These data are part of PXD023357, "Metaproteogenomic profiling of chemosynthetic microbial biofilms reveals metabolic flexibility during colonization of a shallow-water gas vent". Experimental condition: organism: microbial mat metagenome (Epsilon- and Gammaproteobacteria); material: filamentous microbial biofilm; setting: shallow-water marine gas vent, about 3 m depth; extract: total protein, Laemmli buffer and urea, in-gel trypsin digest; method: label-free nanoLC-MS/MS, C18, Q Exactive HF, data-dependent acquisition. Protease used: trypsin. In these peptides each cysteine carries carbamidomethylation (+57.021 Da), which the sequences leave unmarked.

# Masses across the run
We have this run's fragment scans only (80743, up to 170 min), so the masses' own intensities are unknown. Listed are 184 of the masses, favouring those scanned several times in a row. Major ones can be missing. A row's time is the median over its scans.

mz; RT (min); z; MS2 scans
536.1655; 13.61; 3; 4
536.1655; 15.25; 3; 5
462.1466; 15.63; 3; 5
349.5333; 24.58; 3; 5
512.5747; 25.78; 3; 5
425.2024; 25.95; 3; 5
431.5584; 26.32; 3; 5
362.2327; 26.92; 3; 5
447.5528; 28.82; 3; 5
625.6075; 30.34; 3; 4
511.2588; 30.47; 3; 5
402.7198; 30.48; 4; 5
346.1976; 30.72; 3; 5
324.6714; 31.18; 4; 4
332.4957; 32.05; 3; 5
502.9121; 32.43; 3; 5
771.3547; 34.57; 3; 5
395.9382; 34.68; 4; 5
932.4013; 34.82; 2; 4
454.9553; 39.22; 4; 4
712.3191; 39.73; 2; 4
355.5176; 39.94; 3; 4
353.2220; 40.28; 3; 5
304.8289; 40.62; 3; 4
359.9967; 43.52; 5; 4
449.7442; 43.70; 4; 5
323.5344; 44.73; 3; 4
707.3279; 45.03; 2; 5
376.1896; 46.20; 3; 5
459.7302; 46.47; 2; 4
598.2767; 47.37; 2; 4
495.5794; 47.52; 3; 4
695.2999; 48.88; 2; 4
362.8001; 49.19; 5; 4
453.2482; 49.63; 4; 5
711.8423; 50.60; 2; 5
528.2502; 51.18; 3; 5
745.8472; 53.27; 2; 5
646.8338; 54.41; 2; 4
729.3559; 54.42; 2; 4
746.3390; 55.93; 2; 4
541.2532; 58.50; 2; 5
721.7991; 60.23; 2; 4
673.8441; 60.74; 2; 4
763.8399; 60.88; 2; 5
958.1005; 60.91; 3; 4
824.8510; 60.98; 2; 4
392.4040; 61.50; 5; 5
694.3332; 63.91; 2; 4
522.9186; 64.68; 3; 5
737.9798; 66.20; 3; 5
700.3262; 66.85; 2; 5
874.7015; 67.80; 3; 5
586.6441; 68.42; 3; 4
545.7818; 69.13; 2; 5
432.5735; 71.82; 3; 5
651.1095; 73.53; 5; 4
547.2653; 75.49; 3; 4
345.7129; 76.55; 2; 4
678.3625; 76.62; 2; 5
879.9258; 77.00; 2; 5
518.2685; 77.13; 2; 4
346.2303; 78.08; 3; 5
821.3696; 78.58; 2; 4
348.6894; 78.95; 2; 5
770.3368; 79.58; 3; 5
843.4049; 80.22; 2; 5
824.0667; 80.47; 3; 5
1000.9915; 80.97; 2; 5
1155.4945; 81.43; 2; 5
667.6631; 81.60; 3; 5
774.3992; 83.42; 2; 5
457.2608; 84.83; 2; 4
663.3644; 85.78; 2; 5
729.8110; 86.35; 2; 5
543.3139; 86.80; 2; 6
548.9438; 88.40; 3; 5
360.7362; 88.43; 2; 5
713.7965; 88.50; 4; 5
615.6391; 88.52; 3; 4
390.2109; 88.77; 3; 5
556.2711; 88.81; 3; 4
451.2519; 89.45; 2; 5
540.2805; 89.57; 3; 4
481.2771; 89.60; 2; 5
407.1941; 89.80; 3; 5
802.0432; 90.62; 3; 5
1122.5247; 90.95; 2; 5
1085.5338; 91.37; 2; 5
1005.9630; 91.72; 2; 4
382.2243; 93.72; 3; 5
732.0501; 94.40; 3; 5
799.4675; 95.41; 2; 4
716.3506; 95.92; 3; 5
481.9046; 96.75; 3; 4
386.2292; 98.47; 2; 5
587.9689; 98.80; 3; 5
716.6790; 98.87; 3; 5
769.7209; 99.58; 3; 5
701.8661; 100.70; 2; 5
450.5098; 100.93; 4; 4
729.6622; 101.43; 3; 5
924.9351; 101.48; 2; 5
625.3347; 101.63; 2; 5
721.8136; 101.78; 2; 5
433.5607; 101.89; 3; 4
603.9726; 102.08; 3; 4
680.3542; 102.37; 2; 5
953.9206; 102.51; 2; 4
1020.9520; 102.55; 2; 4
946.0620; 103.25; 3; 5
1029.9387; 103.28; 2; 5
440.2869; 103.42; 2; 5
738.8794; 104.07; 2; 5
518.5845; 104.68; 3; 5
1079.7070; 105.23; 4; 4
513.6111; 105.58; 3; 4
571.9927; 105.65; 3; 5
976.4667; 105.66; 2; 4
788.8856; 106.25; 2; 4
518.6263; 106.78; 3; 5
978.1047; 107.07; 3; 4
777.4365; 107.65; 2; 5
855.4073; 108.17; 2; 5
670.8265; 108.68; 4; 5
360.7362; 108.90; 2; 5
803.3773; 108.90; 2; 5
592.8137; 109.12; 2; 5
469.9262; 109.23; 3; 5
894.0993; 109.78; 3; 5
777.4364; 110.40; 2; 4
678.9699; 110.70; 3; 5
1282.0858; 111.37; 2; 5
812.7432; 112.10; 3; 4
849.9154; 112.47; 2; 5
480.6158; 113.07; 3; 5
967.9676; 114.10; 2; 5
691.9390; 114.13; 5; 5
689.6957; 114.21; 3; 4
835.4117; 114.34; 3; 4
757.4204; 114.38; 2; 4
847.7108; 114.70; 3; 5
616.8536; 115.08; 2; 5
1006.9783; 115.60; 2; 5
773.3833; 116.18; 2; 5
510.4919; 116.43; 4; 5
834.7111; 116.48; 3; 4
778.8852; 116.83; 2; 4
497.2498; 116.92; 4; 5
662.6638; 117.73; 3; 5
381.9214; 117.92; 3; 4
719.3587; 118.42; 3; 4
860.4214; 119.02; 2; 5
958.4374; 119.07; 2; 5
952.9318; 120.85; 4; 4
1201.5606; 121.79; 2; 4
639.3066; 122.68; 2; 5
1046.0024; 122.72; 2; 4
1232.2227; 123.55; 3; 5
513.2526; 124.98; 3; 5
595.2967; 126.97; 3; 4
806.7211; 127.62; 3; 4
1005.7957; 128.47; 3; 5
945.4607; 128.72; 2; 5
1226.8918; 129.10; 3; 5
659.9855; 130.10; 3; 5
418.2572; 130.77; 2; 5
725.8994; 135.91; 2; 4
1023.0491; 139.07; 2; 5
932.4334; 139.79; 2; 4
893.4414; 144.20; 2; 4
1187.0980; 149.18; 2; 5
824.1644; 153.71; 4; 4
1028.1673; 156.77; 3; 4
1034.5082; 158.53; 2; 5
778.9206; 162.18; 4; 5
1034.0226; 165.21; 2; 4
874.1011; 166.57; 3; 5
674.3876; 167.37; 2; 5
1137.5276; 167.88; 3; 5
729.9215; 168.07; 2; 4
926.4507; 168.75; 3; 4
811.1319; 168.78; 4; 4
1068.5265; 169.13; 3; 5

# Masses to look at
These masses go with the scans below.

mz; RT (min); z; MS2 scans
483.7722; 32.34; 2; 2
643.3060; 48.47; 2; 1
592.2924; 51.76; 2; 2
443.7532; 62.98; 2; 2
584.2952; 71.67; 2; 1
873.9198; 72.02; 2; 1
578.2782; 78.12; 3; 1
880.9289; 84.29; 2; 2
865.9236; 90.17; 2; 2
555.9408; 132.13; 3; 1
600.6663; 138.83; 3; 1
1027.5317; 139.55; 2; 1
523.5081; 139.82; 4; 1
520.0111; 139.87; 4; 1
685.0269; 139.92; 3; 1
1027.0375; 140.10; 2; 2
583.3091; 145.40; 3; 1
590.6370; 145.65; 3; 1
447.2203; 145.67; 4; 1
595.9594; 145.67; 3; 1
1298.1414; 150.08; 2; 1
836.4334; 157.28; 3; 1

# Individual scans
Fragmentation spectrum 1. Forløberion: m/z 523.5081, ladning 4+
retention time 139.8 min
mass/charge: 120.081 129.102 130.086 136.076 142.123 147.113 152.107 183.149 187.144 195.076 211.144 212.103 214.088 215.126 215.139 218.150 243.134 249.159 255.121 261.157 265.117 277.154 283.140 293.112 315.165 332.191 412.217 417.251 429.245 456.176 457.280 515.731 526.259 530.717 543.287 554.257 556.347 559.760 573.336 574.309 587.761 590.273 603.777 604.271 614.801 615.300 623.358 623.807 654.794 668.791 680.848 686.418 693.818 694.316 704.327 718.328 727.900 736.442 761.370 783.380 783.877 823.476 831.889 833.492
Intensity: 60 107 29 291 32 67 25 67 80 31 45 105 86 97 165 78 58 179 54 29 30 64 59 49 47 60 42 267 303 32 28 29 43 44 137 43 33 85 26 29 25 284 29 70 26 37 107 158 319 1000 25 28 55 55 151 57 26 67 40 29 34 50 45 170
Assigned peaks:
| m/z | ion |
|---|---|
| 147.11 | y1 +K |
| 218.15 | y2 +A |
| 332.19 | y3 +N |
| 429.25 | y4 +P |
| 215.13 | y4 2+ |
| 543.29 | y5 +N |
| 623.81 | y12 2+ |
| 277.15 | b2 +YI |
| 129.10 | y1-H2O |
| 130.09 | y1-NH3 |
| 315.17 | y3-NH3 |
| 526.26 | y5-NH3 |
| 614.80 | y12-H2O 2+ |
| 615.30 | y12-NH3 2+ |
| 249.16 | a2 |
| 212.10 | GGP internal |
| 283.14 | PNA internal |
| 456.18 | YEY internal |
| 704.33 | PIE(ca)VIN internal |
| 136.08 | Y immonium |
Rank 1: YIYEYLGGPIEVINPNAK with a calcium ion in place of two protons (+37.947 Da) (unlocalised)
Match confidence: weak, 40%

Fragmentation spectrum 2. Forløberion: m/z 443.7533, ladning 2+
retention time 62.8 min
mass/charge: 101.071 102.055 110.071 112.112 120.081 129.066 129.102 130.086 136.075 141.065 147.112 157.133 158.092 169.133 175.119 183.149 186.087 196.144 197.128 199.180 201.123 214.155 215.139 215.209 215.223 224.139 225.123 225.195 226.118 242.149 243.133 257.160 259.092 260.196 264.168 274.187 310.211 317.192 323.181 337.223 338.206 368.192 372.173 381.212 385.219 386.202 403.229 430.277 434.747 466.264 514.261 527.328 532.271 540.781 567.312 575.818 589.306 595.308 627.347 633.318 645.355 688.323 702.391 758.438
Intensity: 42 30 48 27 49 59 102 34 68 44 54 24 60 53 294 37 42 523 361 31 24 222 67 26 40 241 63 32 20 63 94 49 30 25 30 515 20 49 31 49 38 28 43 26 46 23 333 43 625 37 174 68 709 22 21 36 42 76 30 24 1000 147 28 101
Assigned peaks: none made
Rank 1: not identified

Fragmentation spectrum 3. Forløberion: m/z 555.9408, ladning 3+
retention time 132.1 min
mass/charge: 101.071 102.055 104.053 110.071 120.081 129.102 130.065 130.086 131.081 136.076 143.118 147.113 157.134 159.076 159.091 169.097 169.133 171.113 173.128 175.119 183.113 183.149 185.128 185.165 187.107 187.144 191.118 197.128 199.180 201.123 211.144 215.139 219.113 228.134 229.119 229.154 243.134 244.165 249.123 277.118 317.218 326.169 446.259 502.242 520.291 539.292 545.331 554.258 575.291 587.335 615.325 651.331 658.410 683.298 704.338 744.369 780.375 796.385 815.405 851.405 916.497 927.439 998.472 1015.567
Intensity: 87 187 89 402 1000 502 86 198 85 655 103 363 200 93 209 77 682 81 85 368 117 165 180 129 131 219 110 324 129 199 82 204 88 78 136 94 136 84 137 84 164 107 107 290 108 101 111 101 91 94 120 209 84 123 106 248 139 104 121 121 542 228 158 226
Assigned peaks: none made
Rank 1: unknown

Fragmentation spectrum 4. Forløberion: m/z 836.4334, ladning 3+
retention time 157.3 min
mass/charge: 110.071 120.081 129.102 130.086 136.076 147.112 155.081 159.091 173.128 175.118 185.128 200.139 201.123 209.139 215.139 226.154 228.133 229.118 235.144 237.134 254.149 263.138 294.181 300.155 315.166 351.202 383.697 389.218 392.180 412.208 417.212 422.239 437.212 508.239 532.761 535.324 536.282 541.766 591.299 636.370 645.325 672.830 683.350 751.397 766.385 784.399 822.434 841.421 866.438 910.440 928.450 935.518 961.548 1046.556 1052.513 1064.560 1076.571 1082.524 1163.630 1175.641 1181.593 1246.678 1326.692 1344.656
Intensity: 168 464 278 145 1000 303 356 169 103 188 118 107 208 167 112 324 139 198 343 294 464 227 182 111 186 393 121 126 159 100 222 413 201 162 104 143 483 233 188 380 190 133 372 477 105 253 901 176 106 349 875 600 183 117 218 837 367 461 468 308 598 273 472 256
Assigned peaks:
| m/z | ion |
|---|---|
| 147.11 | y1 +K |
| 294.18 | y2 +F |
| 351.20 | y3 +G |
| 422.24 | y4 +A |
| 535.32 | y5 +L |
| 636.37 | y6 +T |
| 751.40 | y7 +D |
| 822.43 | y8 +A |
| 935.52 | y9 +L |
| 1064.56 | y10 +E |
| 1163.63 | y11 +V |
| 1326.69 | y12 +Y |
| 237.13 | b2 +HV |
| 437.21 | b4 +AE |
| 536.28 | b5 +V |
| 683.35 | b6 +F |
| 784.40 | b7 +T |
| 841.42 | b8 +G |
| 928.45 | b9 +S |
| 1082.52 | b11 +PG |
| 541.77 | b11 2+ |
| 1181.59 | b12 +V |
| 591.30 | b12 2+ |
| 1344.66 | b13 +Y |
| 672.83 | b13 2+ |
| 129.10 | y1-H2O |
| 130.09 | y1-NH3 |
| 1046.56 | y10-H2O |
| 766.39 | b7-H2O |
| 383.70 | b7-H2O 2+ |
| 412.21 | b8-H2O 2+ |
| 910.44 | b9-H2O |
| 532.76 | b11-H2O 2+ |
| 209.14 | a2 |
| 155.08 | PG internal |
| 185.13 | LA internal |
| 201.12 | EV-CO internal |
| 215.14 | TL internal |
| 229.12 | EV internal |
| 235.14 | VY-CO internal |
| 254.15 | PGV internal |
| 263.14 | VY internal |
| 300.16 | VAE internal |
| 389.22 | LAGF internal |
| 392.18 | YVE internal |
| 417.21 | PGVY internal |
| 645.33 | PGVYVE internal |
| 110.07 | H immonium |
| 120.08 | F immonium |
| 136.08 | Y immonium |
Rank 1: HVAEVFTGSPGVYVELADTLAGFK
Match confidence: very strong, 99%

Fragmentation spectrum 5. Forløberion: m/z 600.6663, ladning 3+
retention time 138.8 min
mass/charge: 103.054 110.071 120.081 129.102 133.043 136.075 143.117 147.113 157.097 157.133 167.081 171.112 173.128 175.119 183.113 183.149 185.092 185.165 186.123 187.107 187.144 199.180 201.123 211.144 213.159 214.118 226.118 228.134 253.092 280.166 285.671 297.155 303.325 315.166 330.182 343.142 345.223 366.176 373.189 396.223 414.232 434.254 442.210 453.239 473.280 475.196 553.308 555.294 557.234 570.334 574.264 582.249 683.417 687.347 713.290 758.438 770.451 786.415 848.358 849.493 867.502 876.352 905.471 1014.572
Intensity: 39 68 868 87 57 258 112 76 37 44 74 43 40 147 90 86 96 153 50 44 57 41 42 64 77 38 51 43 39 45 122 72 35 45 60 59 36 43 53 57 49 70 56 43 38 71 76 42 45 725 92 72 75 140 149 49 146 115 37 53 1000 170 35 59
Assigned peaks:
| m/z | ion |
|---|---|
| 175.12 | y1 +R |
| 345.22 | y3 +AV |
| 473.28 | y4 +Q |
| 570.33 | y5 +P |
| 285.67 | y5 2+ |
| 683.42 | y6 +I |
| 770.45 | y7 +S |
| 867.50 | y8 +P |
| 434.25 | y8 2+ |
| 1014.57 | y9 +F |
| 213.16 | b2 +VI |
| 373.19 | b3 +C |
| 687.35 | b6 +SIN |
| 786.42 | b7 +V |
| 553.31 | y5-NH3 |
| 849.49 | y8-H2O |
| 442.21 | b4-H2O |
| 555.29 | b5-H2O |
| 185.17 | a2 |
| 143.12 | AV-CO internal |
| 157.10 | PS-CO internal |
| 167.08 | PS-H2O internal |
| 171.11 | AV internal |
| 173.13 | SI-CO internal |
| 183.11 | SI-H2O internal |
| 183.15 | IP-CO internal |
| 185.09 | PS internal |
| 186.12 | NV-CO internal |
| 201.12 | SI internal |
| 211.14 | IP internal |
| 214.12 | NV internal |
| 226.12 | PQ internal |
| 228.13 | IN internal |
| 297.16 | PQA internal |
| 315.17 | SIN internal |
| 396.22 | PQAV internal |
| 414.23 | SINV internal |
| 475.20 | CSIN internal |
| 120.08 | F immonium |
| 133.04 | C(cam) immonium |
Rank 1: VICSINVFPSIPQAVR
Match confidence: very strong, 99%

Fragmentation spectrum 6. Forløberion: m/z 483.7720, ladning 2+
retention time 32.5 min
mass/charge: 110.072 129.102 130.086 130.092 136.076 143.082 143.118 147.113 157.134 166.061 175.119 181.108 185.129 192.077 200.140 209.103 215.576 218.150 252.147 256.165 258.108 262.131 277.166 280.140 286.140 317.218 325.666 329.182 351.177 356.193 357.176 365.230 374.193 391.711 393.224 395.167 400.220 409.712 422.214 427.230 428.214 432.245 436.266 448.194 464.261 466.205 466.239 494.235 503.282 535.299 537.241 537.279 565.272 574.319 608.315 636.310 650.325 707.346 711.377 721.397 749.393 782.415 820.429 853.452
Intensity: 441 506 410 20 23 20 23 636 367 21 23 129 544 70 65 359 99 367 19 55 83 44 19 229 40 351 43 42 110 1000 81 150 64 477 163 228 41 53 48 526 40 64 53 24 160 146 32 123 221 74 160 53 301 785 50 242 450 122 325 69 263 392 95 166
Assigned peaks:
| m/z | ion |
|---|---|
| 147.11 | y1 +K |
| 218.15 | y2 +A |
| 317.22 | y3 +V |
| 432.25 | y4 +D |
| 503.28 | y5 +A |
| 252.15 | y5 2+ |
| 574.32 | y6 +A |
| 711.38 | y7 +H |
| 356.19 | y7 2+ |
| 782.42 | y8 +A |
| 391.71 | y8 2+ |
| 853.45 | y9 +A |
| 427.23 | y9 2+ |
| 185.13 | b2 +IA |
| 256.17 | b3 +A |
| 393.22 | b4 +H |
| 464.26 | b5 +A |
| 535.30 | b6 +A |
| 650.33 | b7 +D |
| 325.67 | b7 2+ |
| 749.39 | b8 +V |
| 820.43 | b9 +A |
| 129.10 | y1-H2O |
| 130.09 | y1-NH3 |
| 200.14 | y2-H2O |
| 157.13 | a2 |
| 365.23 | a4 |
| 436.27 | a5 |
| 721.40 | a8 |
| 143.08 | AA internal |
| 181.11 | AH-CO internal |
| 209.10 | AH internal |
| 258.11 | AAD internal |
| 280.14 | AAH internal |
| 286.14 | ADV internal |
| 351.18 | AAHA internal |
| 357.18 | AADV internal |
| 395.17 | HAAD internal |
| 110.07 | H immonium |
Rank 1: IAAHAADVAK
Match confidence: very strong, 99%

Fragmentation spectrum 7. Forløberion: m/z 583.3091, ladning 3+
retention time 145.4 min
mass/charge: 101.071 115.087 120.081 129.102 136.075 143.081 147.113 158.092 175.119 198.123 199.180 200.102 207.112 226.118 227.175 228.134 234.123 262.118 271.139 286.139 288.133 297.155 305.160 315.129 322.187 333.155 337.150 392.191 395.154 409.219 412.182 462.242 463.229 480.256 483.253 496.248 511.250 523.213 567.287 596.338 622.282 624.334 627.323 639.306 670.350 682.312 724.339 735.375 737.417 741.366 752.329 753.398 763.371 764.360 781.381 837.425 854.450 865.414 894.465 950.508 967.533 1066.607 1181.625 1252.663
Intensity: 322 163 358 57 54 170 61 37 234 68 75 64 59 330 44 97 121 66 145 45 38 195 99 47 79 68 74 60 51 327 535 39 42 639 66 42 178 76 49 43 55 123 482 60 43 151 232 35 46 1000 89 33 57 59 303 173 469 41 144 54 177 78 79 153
Assigned peaks:
| m/z | ion |
|---|---|
| 175.12 | y1 +R |
| 322.19 | y2 +F |
| 409.22 | y3 +S |
| 480.26 | y4 +A |
| 627.32 | y5 +F |
| 741.37 | y6 +N |
| 854.45 | y7 +L |
| 967.53 | y8 +L |
| 1066.61 | y9 +V |
| 1181.63 | y10 +D |
| 1252.66 | y11 +A |
| 143.08 | b2 +AA |
| 271.14 | b3 +Q |
| 496.25 | b5 +PQ |
| 567.29 | b6 +A |
| 682.31 | b7 +D |
| 781.38 | b8 +V |
| 894.47 | b9 +L |
| 158.09 | y1-NH3 |
| 305.16 | y2-NH3 |
| 392.19 | y3-NH3 |
| 462.24 | y4-H2O |
| 463.23 | y4-NH3 |
| 724.34 | y6-NH3 |
| 837.43 | y7-NH3 |
| 950.51 | y8-NH3 |
| 763.37 | b8-H2O |
| 764.36 | b8-NH3 |
| 115.09 | a2 |
| 198.12 | QP-CO internal |
| 199.18 | LL-CO internal |
| 200.10 | AQ internal |
| 226.12 | QP internal |
| 227.18 | LL internal |
| 228.13 | LN internal |
| 234.12 | NF-CO internal |
| 262.12 | NF internal |
| 286.14 | ADV internal |
| 297.16 | AQP internal |
| 315.13 | QAD internal |
| 333.16 | NFA internal |
| 412.18 | PQAD internal |
| 511.25 | PQADV internal |
| 624.33 | PQADVL internal |
| 101.07 | Q immonium |
| 120.08 | F immonium |
Rank 1: AAQPQADVLLNFASFR
Match confidence: very strong, 99%

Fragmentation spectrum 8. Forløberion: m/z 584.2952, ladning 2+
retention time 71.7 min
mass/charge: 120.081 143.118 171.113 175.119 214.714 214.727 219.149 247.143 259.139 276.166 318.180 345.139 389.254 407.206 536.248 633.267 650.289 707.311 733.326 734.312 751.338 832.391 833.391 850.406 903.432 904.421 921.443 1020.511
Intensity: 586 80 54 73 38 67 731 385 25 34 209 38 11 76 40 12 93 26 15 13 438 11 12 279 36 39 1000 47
Assigned peaks:
| m/z | ion |
|---|---|
| 175.12 | y1 +R |
| 276.17 | y2 +T |
| 407.21 | y3 +M |
| 536.25 | y4 +E |
| 650.29 | y5 +N |
| 751.34 | y6 +T |
| 850.41 | y7 +V |
| 921.44 | y8 +A |
| 1020.51 | y9 +V |
| 247.14 | b2 +FV |
| 318.18 | b3 +A |
| 259.14 | y2-NH3 |
| 633.27 | y5-NH3 |
| 733.33 | y6-H2O |
| 734.31 | y6-NH3 |
| 832.39 | y7-H2O |
| 903.43 | y8-H2O |
| 904.42 | y8-NH3 |
| 219.15 | a2 |
| 143.12 | VA-CO internal |
| 171.11 | VA internal |
| 345.14 | TNE internal |
| 120.08 | F immonium |
| 833.39 | y7-H2O M+1 |
Rank 1: FVAVTNEMTR
Match confidence: very strong, 99%

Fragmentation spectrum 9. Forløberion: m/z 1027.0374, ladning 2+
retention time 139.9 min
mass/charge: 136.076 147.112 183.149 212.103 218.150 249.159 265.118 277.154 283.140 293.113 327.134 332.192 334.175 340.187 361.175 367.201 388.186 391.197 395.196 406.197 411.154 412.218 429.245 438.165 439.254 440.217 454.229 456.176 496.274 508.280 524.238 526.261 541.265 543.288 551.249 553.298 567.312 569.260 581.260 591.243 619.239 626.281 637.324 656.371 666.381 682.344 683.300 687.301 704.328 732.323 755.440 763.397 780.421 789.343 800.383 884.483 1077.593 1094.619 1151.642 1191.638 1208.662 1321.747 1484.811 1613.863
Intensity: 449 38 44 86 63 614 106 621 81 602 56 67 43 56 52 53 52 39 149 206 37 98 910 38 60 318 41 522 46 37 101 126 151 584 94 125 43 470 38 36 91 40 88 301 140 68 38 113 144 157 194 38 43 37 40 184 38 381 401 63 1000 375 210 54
Assigned peaks:
| m/z | ion |
|---|---|
| 147.11 | y1 +K |
| 218.15 | y2 +A |
| 332.19 | y3 +N |
| 429.25 | y4 +P |
| 543.29 | y5 +N |
| 656.37 | y6 +I |
| 755.44 | y7 +V |
| 884.48 | y8 +E |
| 1094.62 | y10 +PI |
| 1151.64 | y11 +G |
| 1208.66 | y12 +G |
| 1321.75 | y13 +L |
| 1484.81 | y14 +Y |
| 1613.86 | y15 +E |
| 277.15 | b2 +YI |
| 440.22 | b3 +Y |
| 569.26 | b4 +E |
| 732.32 | b5 +Y |
| 526.26 | y5-NH3 |
| 1077.59 | y10-NH3 |
| 1191.64 | y12-NH3 |
| 551.25 | b4-H2O |
| 249.16 | a2 |
| 412.22 | a3 |
| 541.27 | a4 |
| 704.33 | a5 |
| 212.10 | NP internal |
| 265.12 | YE-CO internal |
| 283.14 | PNA internal |
| 293.11 | YE internal |
| 334.18 | YLG internal |
| 340.19 | PIE internal |
| 388.19 | IYE-H2O internal |
| 391.20 | YLGG internal |
| 406.20 | IYE internal |
| 438.17 | YEY-H2O internal |
| 439.25 | PIEV internal |
| 456.18 | YEY internal |
| 666.38 | PIEVIN internal |
| 136.08 | Y immonium |
Rank 1: YIYEYLGGPIEVINPNAK
Match confidence: very strong, 99%

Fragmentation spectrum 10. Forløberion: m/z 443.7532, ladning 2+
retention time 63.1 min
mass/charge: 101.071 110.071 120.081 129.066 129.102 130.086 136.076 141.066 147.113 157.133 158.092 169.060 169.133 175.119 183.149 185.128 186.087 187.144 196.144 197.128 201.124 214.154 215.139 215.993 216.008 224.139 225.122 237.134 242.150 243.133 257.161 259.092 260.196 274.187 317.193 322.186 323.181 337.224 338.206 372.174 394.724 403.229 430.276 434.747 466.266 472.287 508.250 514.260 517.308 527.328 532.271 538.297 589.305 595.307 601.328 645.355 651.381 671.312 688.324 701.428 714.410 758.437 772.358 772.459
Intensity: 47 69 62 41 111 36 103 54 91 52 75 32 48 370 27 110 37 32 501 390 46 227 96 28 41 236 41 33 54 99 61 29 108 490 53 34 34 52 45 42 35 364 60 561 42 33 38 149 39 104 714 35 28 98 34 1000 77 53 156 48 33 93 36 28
Assigned peaks: none made
Rank 1: not identified

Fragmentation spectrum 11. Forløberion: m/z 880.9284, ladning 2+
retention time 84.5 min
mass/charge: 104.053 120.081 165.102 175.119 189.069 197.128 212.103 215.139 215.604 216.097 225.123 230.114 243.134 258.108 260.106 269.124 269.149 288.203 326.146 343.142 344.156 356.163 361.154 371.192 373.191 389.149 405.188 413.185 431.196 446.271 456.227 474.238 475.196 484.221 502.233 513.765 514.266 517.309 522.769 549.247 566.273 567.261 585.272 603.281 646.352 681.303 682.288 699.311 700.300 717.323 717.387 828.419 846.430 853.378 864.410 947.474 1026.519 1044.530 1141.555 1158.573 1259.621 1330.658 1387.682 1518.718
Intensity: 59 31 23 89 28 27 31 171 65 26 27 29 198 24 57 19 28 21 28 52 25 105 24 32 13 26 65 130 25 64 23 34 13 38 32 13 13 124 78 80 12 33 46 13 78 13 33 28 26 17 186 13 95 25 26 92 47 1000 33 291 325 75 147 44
Assigned peaks: none made
Rank 1: none found

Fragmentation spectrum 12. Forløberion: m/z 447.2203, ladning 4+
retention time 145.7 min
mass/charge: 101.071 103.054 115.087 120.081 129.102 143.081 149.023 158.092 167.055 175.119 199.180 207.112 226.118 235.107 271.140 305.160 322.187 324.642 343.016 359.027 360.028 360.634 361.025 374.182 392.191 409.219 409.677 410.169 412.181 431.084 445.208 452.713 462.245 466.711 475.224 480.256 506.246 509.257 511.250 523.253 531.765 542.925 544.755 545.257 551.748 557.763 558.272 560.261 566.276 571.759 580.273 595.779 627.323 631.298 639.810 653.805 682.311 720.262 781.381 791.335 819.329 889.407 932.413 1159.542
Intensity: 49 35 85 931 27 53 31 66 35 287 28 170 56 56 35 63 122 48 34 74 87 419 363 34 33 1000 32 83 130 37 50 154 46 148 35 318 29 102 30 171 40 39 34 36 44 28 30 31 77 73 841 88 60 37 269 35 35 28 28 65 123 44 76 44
Compared with scan 7, the neutral mass is about 37.95 Da heavier. Shared peaks include that scan's b2, b3, y1, y2, y3, y4 and y5. Shifted by that mass: scan 7's b7 to 720.26, b8 to 819.33, b9 to 932.41.
Assigned peaks:
| m/z | ion |
|---|---|
| 175.12 | y1 +R |
| 322.19 | y2 +F |
| 409.22 | y3 +S |
| 480.26 | y4 +A |
| 627.32 | y5 +F |
| 143.08 | b2 +AA |
| 271.14 | b3 +Q |
| 720.26 | b7 |
| 819.33 | b8 +V |
| 932.41 | b9 +L |
| 1159.54 | b11 +LN |
| 158.09 | y1-NH3 |
| 305.16 | y2-NH3 |
| 392.19 | y3-NH3 |
| 462.25 | y4-H2O |
| 115.09 | a2 |
| 791.34 | a8 |
| 207.11 | SF-CO internal |
| 226.12 | QP internal |
| 235.11 | SF internal |
| 101.07 | Q immonium |
| 120.08 | F immonium |
Rank 1: AAQPQADVLLNFASFR plus a calcium ion in place of two protons (+37.947 Da), site not determined
Match confidence: strong, 90%

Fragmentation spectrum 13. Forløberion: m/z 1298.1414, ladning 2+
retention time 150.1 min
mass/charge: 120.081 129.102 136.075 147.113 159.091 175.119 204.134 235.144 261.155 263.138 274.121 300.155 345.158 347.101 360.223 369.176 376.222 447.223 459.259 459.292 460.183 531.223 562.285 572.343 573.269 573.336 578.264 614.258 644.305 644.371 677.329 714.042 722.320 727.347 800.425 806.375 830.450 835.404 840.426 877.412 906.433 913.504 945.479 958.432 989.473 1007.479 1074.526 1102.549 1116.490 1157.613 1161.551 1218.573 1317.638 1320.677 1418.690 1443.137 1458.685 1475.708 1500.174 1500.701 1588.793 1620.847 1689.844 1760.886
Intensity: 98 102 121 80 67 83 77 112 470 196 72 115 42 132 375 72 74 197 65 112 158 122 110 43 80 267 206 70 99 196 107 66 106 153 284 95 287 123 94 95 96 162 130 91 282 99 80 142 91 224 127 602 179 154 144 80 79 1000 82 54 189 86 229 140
Assigned peaks:
| m/z | ion |
|---|---|
| 147.11 | y1 +K |
| 204.13 | y2 +G |
| 261.16 | y3 +G |
| 360.22 | y4 +V |
| 459.29 | y5 +V |
| 573.34 | y6 +N |
| 644.37 | y7 +A |
| 830.45 | y8 +W |
| 945.48 | y9 +D |
| 1074.53 | y10 +E |
| 1161.55 | y11 +S |
| 1218.57 | y12 +G |
| 1317.64 | y13 +V |
| 1418.69 | y14 +T |
| 1475.71 | y15 +G |
| 1588.79 | y16 +I |
| 1689.84 | y17 +T |
| 1760.89 | y18 +A |
| 263.14 | b2 +YV |
| 376.22 | b3 +L |
| 562.29 | b5 +GE |
| 722.32 | b6 +C |
| 835.40 | b7 +L |
| 906.43 | b8 +A |
| 1007.48 | b9 +T |
| 129.10 | y1-H2O |
| 1458.69 | y15-NH3 |
| 989.47 | b9-H2O |
| 1102.55 | b10-H2O |
| 235.14 | a2 |
| 274.12 | CL internal |
| 300.16 | LGE internal |
| 345.16 | CLA internal |
| 347.10 | GEC internal |
| 460.18 | LGEC internal |
| 136.08 | Y immonium |
| 159.09 | W immonium |
Rank 1: YVLGECLATIGTVGSEDWANVVGGK
Match confidence: very strong, 99%

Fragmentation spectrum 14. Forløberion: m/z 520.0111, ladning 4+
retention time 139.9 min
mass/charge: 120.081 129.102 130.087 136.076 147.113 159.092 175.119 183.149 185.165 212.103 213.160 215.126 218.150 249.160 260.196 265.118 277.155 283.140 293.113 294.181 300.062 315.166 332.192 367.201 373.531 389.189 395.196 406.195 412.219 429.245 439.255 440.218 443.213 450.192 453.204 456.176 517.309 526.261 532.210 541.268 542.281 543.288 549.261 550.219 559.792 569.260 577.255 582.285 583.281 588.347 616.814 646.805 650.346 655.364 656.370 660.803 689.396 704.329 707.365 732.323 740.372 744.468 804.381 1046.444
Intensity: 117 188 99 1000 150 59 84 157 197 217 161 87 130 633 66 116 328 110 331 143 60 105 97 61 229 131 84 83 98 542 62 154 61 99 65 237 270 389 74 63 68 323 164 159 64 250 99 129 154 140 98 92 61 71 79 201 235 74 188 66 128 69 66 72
Against scan 9, the neutral mass is about 23.96 Da heavier. Shared peaks include scan 9's b4, b5, y1, y2, y3, y4, y5 and y6.
Assigned peaks:
| m/z | ion |
|---|---|
| 147.11 | y1 +K |
| 218.15 | y2 +A |
| 332.19 | y3 +N |
| 429.25 | y4 +P |
| 215.13 | y4 2+ |
| 543.29 | y5 +N |
| 656.37 | y6 +I |
| 559.79 | y10 2+ |
| 616.81 | y12 2+ +GG |
| 277.16 | b2 +YI |
| 440.22 | b3 +Y |
| 569.26 | b4 +E |
| 732.32 | b5 +Y |
| 129.10 | y1-H2O |
| 130.09 | y1-NH3 |
| 315.17 | y3-NH3 |
| 526.26 | y5-NH3 |
| 249.16 | a2 |
| 412.22 | a3 |
| 541.27 | a4 |
| 704.33 | a5 |
| 185.17 | VI-CO internal |
| 212.10 | NP internal |
| 213.16 | VI internal |
| 265.12 | YE-CO internal |
| 283.14 | PNA internal |
| 293.11 | YE internal |
| 406.20 | IYE internal |
| 456.18 | YEY internal |
| 136.08 | Y immonium |
Rank 1: YIYEYLGGPIEVINPNAK with an aluminium ion in place of three protons (+23.958 Da) (unlocalised)
Match confidence: strong, 90%

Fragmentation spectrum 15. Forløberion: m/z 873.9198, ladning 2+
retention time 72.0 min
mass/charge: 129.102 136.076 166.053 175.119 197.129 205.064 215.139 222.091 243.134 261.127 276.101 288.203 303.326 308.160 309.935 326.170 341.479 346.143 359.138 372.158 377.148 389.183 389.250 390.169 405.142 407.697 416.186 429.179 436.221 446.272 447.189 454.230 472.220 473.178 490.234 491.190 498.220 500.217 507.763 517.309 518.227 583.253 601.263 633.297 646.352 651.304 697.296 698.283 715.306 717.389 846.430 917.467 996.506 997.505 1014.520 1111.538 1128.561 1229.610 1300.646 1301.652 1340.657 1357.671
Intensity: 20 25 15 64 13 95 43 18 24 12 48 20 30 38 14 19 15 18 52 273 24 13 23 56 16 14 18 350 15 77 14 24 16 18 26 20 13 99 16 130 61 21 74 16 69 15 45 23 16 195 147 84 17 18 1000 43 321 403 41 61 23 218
Assigned peaks: none made
Rank 1: unidentified

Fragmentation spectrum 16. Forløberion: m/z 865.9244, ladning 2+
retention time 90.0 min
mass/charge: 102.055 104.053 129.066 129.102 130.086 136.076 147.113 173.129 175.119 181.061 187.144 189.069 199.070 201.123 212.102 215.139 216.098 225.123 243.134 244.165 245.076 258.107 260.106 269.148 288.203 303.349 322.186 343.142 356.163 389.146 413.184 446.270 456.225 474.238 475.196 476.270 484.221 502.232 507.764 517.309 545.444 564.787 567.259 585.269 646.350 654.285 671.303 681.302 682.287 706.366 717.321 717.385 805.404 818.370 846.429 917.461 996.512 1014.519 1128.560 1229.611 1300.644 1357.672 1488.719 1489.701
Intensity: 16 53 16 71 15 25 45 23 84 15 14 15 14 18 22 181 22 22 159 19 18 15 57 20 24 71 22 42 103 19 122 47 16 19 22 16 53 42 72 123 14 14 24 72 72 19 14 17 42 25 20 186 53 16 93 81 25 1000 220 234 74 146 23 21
Assigned peaks: none made
Rank 1: unidentified

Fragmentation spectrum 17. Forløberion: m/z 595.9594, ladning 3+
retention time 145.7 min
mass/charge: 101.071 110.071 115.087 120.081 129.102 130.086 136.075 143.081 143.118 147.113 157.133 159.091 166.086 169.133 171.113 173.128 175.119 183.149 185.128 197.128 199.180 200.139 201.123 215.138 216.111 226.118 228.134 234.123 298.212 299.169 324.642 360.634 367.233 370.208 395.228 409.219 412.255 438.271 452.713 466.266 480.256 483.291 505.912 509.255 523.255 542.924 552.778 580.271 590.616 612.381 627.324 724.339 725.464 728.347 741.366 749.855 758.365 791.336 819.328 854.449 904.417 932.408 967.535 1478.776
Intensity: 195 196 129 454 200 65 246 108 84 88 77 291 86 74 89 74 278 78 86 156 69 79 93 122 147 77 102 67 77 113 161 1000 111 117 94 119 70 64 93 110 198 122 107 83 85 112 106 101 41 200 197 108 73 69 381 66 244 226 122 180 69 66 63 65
The same neutral mass as scan 12, in a different charge state and at about the same time. The peaks in common include scan 12's b2, b8, b9, y1, y3, y4 and y5.
Assigned peaks:
| m/z | ion |
|---|---|
| 175.12 | y1 +R |
| 409.22 | y3 +SF |
| 480.26 | y4 +A |
| 627.32 | y5 +F |
| 741.37 | y6 +N |
| 854.45 | y7 +L |
| 967.54 | y8 +L |
| 758.37 | y13 2+ |
| 505.91 | y13 3+ |
| 143.08 | b2 +AA |
| 819.33 | b8 |
| 932.41 | b9 +L |
| 724.34 | y6-NH3 |
| 749.86 | y13-NH3 2+ |
| 115.09 | a2 |
| 791.34 | a8 |
| 904.42 | a9 |
| 101.07 | Q immonium |
| 120.08 | F immonium |
Rank 1: AAQPQADVLLNFASFR plus a calcium ion in place of two protons (+37.947 Da), site not determined
Match confidence: strong, 90%

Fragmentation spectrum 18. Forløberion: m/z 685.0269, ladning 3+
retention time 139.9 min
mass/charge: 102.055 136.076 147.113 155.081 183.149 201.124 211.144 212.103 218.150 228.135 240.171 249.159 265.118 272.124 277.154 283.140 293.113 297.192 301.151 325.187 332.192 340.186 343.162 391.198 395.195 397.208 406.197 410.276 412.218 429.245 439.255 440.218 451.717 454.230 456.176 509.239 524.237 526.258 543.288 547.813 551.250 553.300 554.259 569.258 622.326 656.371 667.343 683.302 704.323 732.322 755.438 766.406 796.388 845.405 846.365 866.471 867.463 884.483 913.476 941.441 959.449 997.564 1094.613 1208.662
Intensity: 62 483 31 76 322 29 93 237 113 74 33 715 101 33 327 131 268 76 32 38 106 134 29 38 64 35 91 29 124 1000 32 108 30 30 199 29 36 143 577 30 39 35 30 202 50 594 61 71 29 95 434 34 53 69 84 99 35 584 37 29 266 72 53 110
Same neutral mass as scan 9, at another charge and at about the same time. Recurring here: that scan's y3, y4, y5, y6, y7, y8, y10 and y12.
Assigned peaks:
| m/z | ion |
|---|---|
| 147.11 | y1 +K |
| 218.15 | y2 +A |
| 332.19 | y3 +N |
| 429.25 | y4 +P |
| 543.29 | y5 +N |
| 656.37 | y6 +I |
| 755.44 | y7 +V |
| 884.48 | y8 +E |
| 997.56 | y9 +I |
| 1094.61 | y10 +P |
| 547.81 | y10 2+ |
| 1208.66 | y12 +GG |
| 277.15 | b2 +YI |
| 440.22 | b3 +Y |
| 569.26 | b4 +E |
| 732.32 | b5 +Y |
| 845.41 | b6 +L |
| 959.45 | b8 +GG |
| 201.12 | y2-NH3 |
| 526.26 | y5-NH3 |
| 866.47 | y8-H2O |
| 867.46 | y8-NH3 |
| 551.25 | b4-H2O |
| 941.44 | b8-H2O |
| 249.16 | a2 |
| 412.22 | a3 |
| 704.32 | a5 |
| 155.08 | GP internal |
| 183.15 | PI-CO internal |
| 211.14 | PI internal |
| 212.10 | NP internal |
| 228.14 | IN internal |
| 265.12 | YE-CO internal |
| 283.14 | PNA internal |
| 293.11 | YE internal |
| 325.19 | INP internal |
| 340.19 | PIE internal |
| 391.20 | YLGG internal |
| 397.21 | GPIE internal |
| 406.20 | IYE internal |
| 439.26 | PIEV internal |
| 456.18 | YEY internal |
| 102.06 | E immonium |
| 136.08 | Y immonium |
Rank 1: YIYEYLGGPIEVINPNAK
Match confidence: very strong, 99%

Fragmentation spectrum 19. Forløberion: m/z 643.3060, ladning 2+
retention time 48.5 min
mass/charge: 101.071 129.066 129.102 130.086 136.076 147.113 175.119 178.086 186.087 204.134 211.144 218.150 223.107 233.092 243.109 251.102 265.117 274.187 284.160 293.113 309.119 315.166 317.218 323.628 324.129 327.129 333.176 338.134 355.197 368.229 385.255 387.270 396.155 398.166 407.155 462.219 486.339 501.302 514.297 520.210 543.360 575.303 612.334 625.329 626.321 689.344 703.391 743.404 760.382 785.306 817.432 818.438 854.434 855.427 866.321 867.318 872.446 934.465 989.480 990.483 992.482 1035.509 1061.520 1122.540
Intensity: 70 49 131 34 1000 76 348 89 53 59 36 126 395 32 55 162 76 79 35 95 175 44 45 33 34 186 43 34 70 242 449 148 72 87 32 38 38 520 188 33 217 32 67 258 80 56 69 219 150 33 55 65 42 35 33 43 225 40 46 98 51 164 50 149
Assigned peaks:
| m/z | ion |
|---|---|
| 147.11 | y1 +K |
| 501.30 | y5 |
| 743.40 | y7 +NQ |
| 872.45 | y8 +E |
| 1035.51 | y9 +Y |
| 1122.54 | y10 +S |
| 251.10 | b2 +YS |
| 785.31 | b6 |
| 129.10 | y1-H2O |
| 130.09 | y1-NH3 |
| 612.33 | y6-NH3 |
| 854.43 | y8-H2O |
| 855.43 | y8-NH3 |
| 233.09 | b2-H2O |
| 396.16 | b3-H2O |
| 223.11 | a2 |
| 243.11 | NQ internal |
| 265.12 | YE-CO internal |
| 293.11 | YE internal |
| 355.20 | PAVS internal |
| 407.16 | YEN internal |
| 101.07 | Q immonium |
| 136.08 | Y immonium |
Rank 1: YSYENQPAVSK
Match confidence: very strong, 99%

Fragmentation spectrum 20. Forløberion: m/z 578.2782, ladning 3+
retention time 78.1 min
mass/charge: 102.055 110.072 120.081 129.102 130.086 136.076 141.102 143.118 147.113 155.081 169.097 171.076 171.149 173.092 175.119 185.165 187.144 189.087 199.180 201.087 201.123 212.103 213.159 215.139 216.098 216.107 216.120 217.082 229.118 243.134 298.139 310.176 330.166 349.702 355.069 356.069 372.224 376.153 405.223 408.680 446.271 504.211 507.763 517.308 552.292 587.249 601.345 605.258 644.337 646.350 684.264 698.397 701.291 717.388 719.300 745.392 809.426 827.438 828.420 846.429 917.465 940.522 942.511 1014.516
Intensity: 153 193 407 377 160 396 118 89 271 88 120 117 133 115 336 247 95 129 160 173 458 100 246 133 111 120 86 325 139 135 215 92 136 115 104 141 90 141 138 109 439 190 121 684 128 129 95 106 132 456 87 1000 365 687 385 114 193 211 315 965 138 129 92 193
Assigned peaks:
| m/z | ion |
|---|---|
| 175.12 | y1 +R |
| 446.27 | y4 +GTI |
| 517.31 | y5 +A |
| 646.35 | y6 +E |
| 717.39 | y7 +A |
| 846.43 | y8 +E |
| 917.47 | y9 +A |
| 1014.52 | y10 +P |
| 507.76 | y10 2+ |
| 229.12 | b2 +DL |
| 376.15 | b3 +M(ox) |
| 504.21 | b5 +GA |
| 605.26 | b6 +T |
| 719.30 | b7 +N |
| 372.22 | y3-NH3 |
| 828.42 | y8-H2O |
| 587.25 | b6-H2O |
| 701.29 | b7-H2O |
| 201.12 | a2 |
| 141.10 | PA-CO internal |
| 155.08 | AT-H2O internal |
| 169.10 | PA internal |
| 173.09 | AT internal |
| 187.14 | TI-CO internal |
| 201.09 | AE internal |
| 212.10 | NP internal |
| 215.14 | TI internal |
| 216.10 | TN internal |
| 298.14 | PAE internal |
| 102.06 | E immonium |
Rank 1: DLM(ox)GATNPAEAEAGTIR
Match confidence: very strong, 99%

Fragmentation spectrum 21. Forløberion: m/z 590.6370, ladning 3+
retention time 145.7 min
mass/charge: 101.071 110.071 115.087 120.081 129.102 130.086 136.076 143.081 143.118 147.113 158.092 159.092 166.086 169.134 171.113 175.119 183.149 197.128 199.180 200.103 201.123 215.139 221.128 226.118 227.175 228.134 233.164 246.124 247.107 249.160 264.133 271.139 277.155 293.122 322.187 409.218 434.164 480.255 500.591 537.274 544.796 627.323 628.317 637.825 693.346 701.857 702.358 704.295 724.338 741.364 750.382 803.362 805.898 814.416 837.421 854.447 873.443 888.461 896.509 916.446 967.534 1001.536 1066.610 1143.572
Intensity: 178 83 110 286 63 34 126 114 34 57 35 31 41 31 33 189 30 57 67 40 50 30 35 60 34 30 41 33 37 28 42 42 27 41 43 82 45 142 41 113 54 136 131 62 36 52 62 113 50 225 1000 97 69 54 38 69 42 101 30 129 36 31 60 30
Relative to scan 7, the neutral mass is about 21.98 Da heavier. Shared peaks include scan 7's y2, y3, y4, y5, y6, y7, y8 and y9. Moved by the same mass: that scan's b7 to 704.30, b8 to 803.36, b9 to 916.45.
Assigned peaks:
| m/z | ion |
|---|---|
| 175.12 | y1 +R |
| 322.19 | y2 +F |
| 409.22 | y3 +S |
| 480.26 | y4 +A |
| 627.32 | y5 +F |
| 741.36 | y6 +N |
| 854.45 | y7 +L |
| 967.53 | y8 +L |
| 1066.61 | y9 +V |
| 637.83 | y11 2+ +AD(na) |
| 701.86 | y12 2+ +Q |
| 750.38 | y13 2+ +P |
| 500.59 | y13 3+ |
| 814.42 | y14 2+ +Q |
| 143.08 | b2 +AA |
| 271.14 | b3 +Q |
| 704.30 | b7 |
| 803.36 | b8 +V |
| 916.45 | b9 +L |
| 1143.57 | b11 +LN |
| 158.09 | y1-NH3 |
| 724.34 | y6-NH3 |
| 837.42 | y7-NH3 |
| 693.35 | y12-NH3 2+ |
| 805.90 | y14-NH3 2+ |
| 115.09 | a2 |
| 199.18 | LL-CO internal |
| 200.10 | AQ internal |
| 226.12 | QP internal |
| 227.18 | LL internal |
| 228.13 | LN internal |
| 434.16 | PQAD(na) internal |
| 101.07 | Q immonium |
| 120.08 | F immonium |
| 702.36 | y12 2+ M+1 |
Rank 1: AAQPQADVLLNFASFR with a sodium ion in place of a proton (+21.982 Da) (unlocalised)
Match confidence: strong, 90%

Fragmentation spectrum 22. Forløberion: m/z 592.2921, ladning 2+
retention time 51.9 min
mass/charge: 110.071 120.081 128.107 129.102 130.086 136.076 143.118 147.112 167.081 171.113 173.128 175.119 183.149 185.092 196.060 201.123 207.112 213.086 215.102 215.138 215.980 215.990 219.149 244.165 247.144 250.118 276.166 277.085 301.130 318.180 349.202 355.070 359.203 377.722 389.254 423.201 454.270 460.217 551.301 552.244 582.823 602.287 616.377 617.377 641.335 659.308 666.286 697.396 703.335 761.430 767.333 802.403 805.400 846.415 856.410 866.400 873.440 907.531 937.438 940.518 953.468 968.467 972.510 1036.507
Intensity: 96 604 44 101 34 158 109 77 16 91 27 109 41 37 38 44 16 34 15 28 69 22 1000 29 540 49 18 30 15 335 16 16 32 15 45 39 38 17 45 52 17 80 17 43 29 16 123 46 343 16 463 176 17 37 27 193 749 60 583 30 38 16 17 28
Against scan 8, the neutral mass is about 15.99 Da heavier. Recurring here: that scan's b2, b3, y1 and y2. Moved by the same mass: scan 8's y3 to 423.20, y4 to 552.24, y5 to 666.29, y6 to 767.33, y7 to 866.40.
Assigned peaks:
| m/z | ion |
|---|---|
| 175.12 | y1 +R |
| 276.17 | y2 +T |
| 423.20 | y3 +M(ox) |
| 552.24 | y4 +E |
| 666.29 | y5 +N |
| 767.33 | y6 +T |
| 866.40 | y7 +V |
| 937.44 | y8 +A |
| 1036.51 | y9 +V |
| 247.14 | b2 +FV |
| 318.18 | b3 +A |
| 359.20 | y3-CH4SO |
| 602.29 | y5-CH4SO |
| 703.34 | y6-CH4SO |
| 802.40 | y7-CH4SO |
| 873.44 | y8-CH4SO |
| 460.22 | y8-H2O 2+ |
| 972.51 | y9-CH4SO |
| 219.15 | a2 |
| 143.12 | VA-CO internal |
| 171.11 | VA internal |
| 173.13 | VT-CO internal |
| 201.12 | VT internal |
| 277.09 | EM(ox) internal |
| 120.08 | F immonium |
Rank 1: FVAVTNEM(ox)TR
Match confidence: very strong, 99%

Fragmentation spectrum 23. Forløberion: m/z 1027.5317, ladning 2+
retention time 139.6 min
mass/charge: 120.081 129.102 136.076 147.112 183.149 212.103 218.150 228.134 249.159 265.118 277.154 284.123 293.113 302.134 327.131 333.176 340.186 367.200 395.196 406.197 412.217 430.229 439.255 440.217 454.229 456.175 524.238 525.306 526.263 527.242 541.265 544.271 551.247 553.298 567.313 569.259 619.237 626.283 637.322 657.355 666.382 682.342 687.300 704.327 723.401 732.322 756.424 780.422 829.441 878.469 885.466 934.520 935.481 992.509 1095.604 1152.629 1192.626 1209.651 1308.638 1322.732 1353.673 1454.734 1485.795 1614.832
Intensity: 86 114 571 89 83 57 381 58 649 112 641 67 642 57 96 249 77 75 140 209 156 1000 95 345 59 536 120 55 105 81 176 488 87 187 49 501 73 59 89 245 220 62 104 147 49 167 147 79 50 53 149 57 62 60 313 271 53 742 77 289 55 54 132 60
Against scan 9, this peptide measures about 0.99 Da heavier. The peaks in common include scan 9's b2, b3, b4, b5, y1 and y2. Moved by the same mass: that scan's y3 to 333.18, y4 to 430.23, y5 to 544.27, y6 to 657.36, y7 to 756.42.
Assigned peaks:
| m/z | ion |
|---|---|
| 147.11 | y1 +K |
| 218.15 | y2 +A |
| 333.18 | y3 +N(deam) |
| 430.23 | y4 +P |
| 544.27 | y5 +N |
| 657.36 | y6 +I |
| 756.42 | y7 +V |
| 885.47 | y8 +E |
| 1095.60 | y10 +PI |
| 1152.63 | y11 +G |
| 1209.65 | y12 +G |
| 1322.73 | y13 +L |
| 1485.80 | y14 +Y |
| 1614.83 | y15 +E |
| 277.15 | b2 +YI |
| 440.22 | b3 +Y |
| 569.26 | b4 +E |
| 732.32 | b5 +Y |
| 129.10 | y1-H2O |
| 412.22 | y4-H2O |
| 527.24 | y5-NH3 |
| 1192.63 | y12-NH3 |
| 551.25 | b4-H2O |
| 249.16 | a2 |
| 541.27 | a4 |
| 704.33 | a5 |
| 212.10 | NP internal |
| 228.13 | IN internal |
| 265.12 | YE-CO internal |
| 284.12 | PN(deam)A internal |
| 293.11 | YE internal |
| 327.13 | NPN(deam) internal |
| 340.19 | PIE internal |
| 406.20 | IYE internal |
| 439.26 | PIEV internal |
| 456.18 | YEY internal |
| 666.38 | PIEVIN internal |
| 136.08 | Y immonium |
Rank 1: YIYEYLGGPIEVINPN(deam)AK
Match confidence: very strong, 99%

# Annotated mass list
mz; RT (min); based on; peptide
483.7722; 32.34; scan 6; IAAHAADVAK
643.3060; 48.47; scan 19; YSYENQPAVSK
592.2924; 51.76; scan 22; FVAVTNEM(ox)TR
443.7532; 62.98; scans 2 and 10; unassigned
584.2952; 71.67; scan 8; FVAVTNEMTR
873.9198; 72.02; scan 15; unassigned
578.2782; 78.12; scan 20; DLM(ox)GATNPAEAEAGTIR
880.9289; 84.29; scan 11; unassigned
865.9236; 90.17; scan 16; unassigned
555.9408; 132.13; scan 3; unassigned
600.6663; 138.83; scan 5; VICSINVFPSIPQAVR
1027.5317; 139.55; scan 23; YIYEYLGGPIEVINPN(deam)AK
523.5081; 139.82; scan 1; YIYEYLGGPIEVINPNAK with a calcium ion in place of two protons (+37.947 Da); the site is not settled (only a guess)
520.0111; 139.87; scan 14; YIYEYLGGPIEVINPNAK, carrying an aluminium ion in place of three protons (+23.958 Da) at an undetermined site
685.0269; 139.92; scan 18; YIYEYLGGPIEVINPNAK
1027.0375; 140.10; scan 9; YIYEYLGGPIEVINPNAK
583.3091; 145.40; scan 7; AAQPQADVLLNFASFR
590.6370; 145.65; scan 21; AAQPQADVLLNFASFR with a sodium ion in place of a proton (+21.982 Da); the site is not settled
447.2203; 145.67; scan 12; AAQPQADVLLNFASFR and a calcium ion in place of two protons (+37.947 Da), position not fixed by the fragments
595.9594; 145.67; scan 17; AAQPQADVLLNFASFR with a calcium ion in place of two protons (+37.947 Da); the site is not settled
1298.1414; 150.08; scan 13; YVLGECLATIGTVGSEDWANVVGGK
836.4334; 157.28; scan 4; HVAEVFTGSPGVYVELADTLAGFK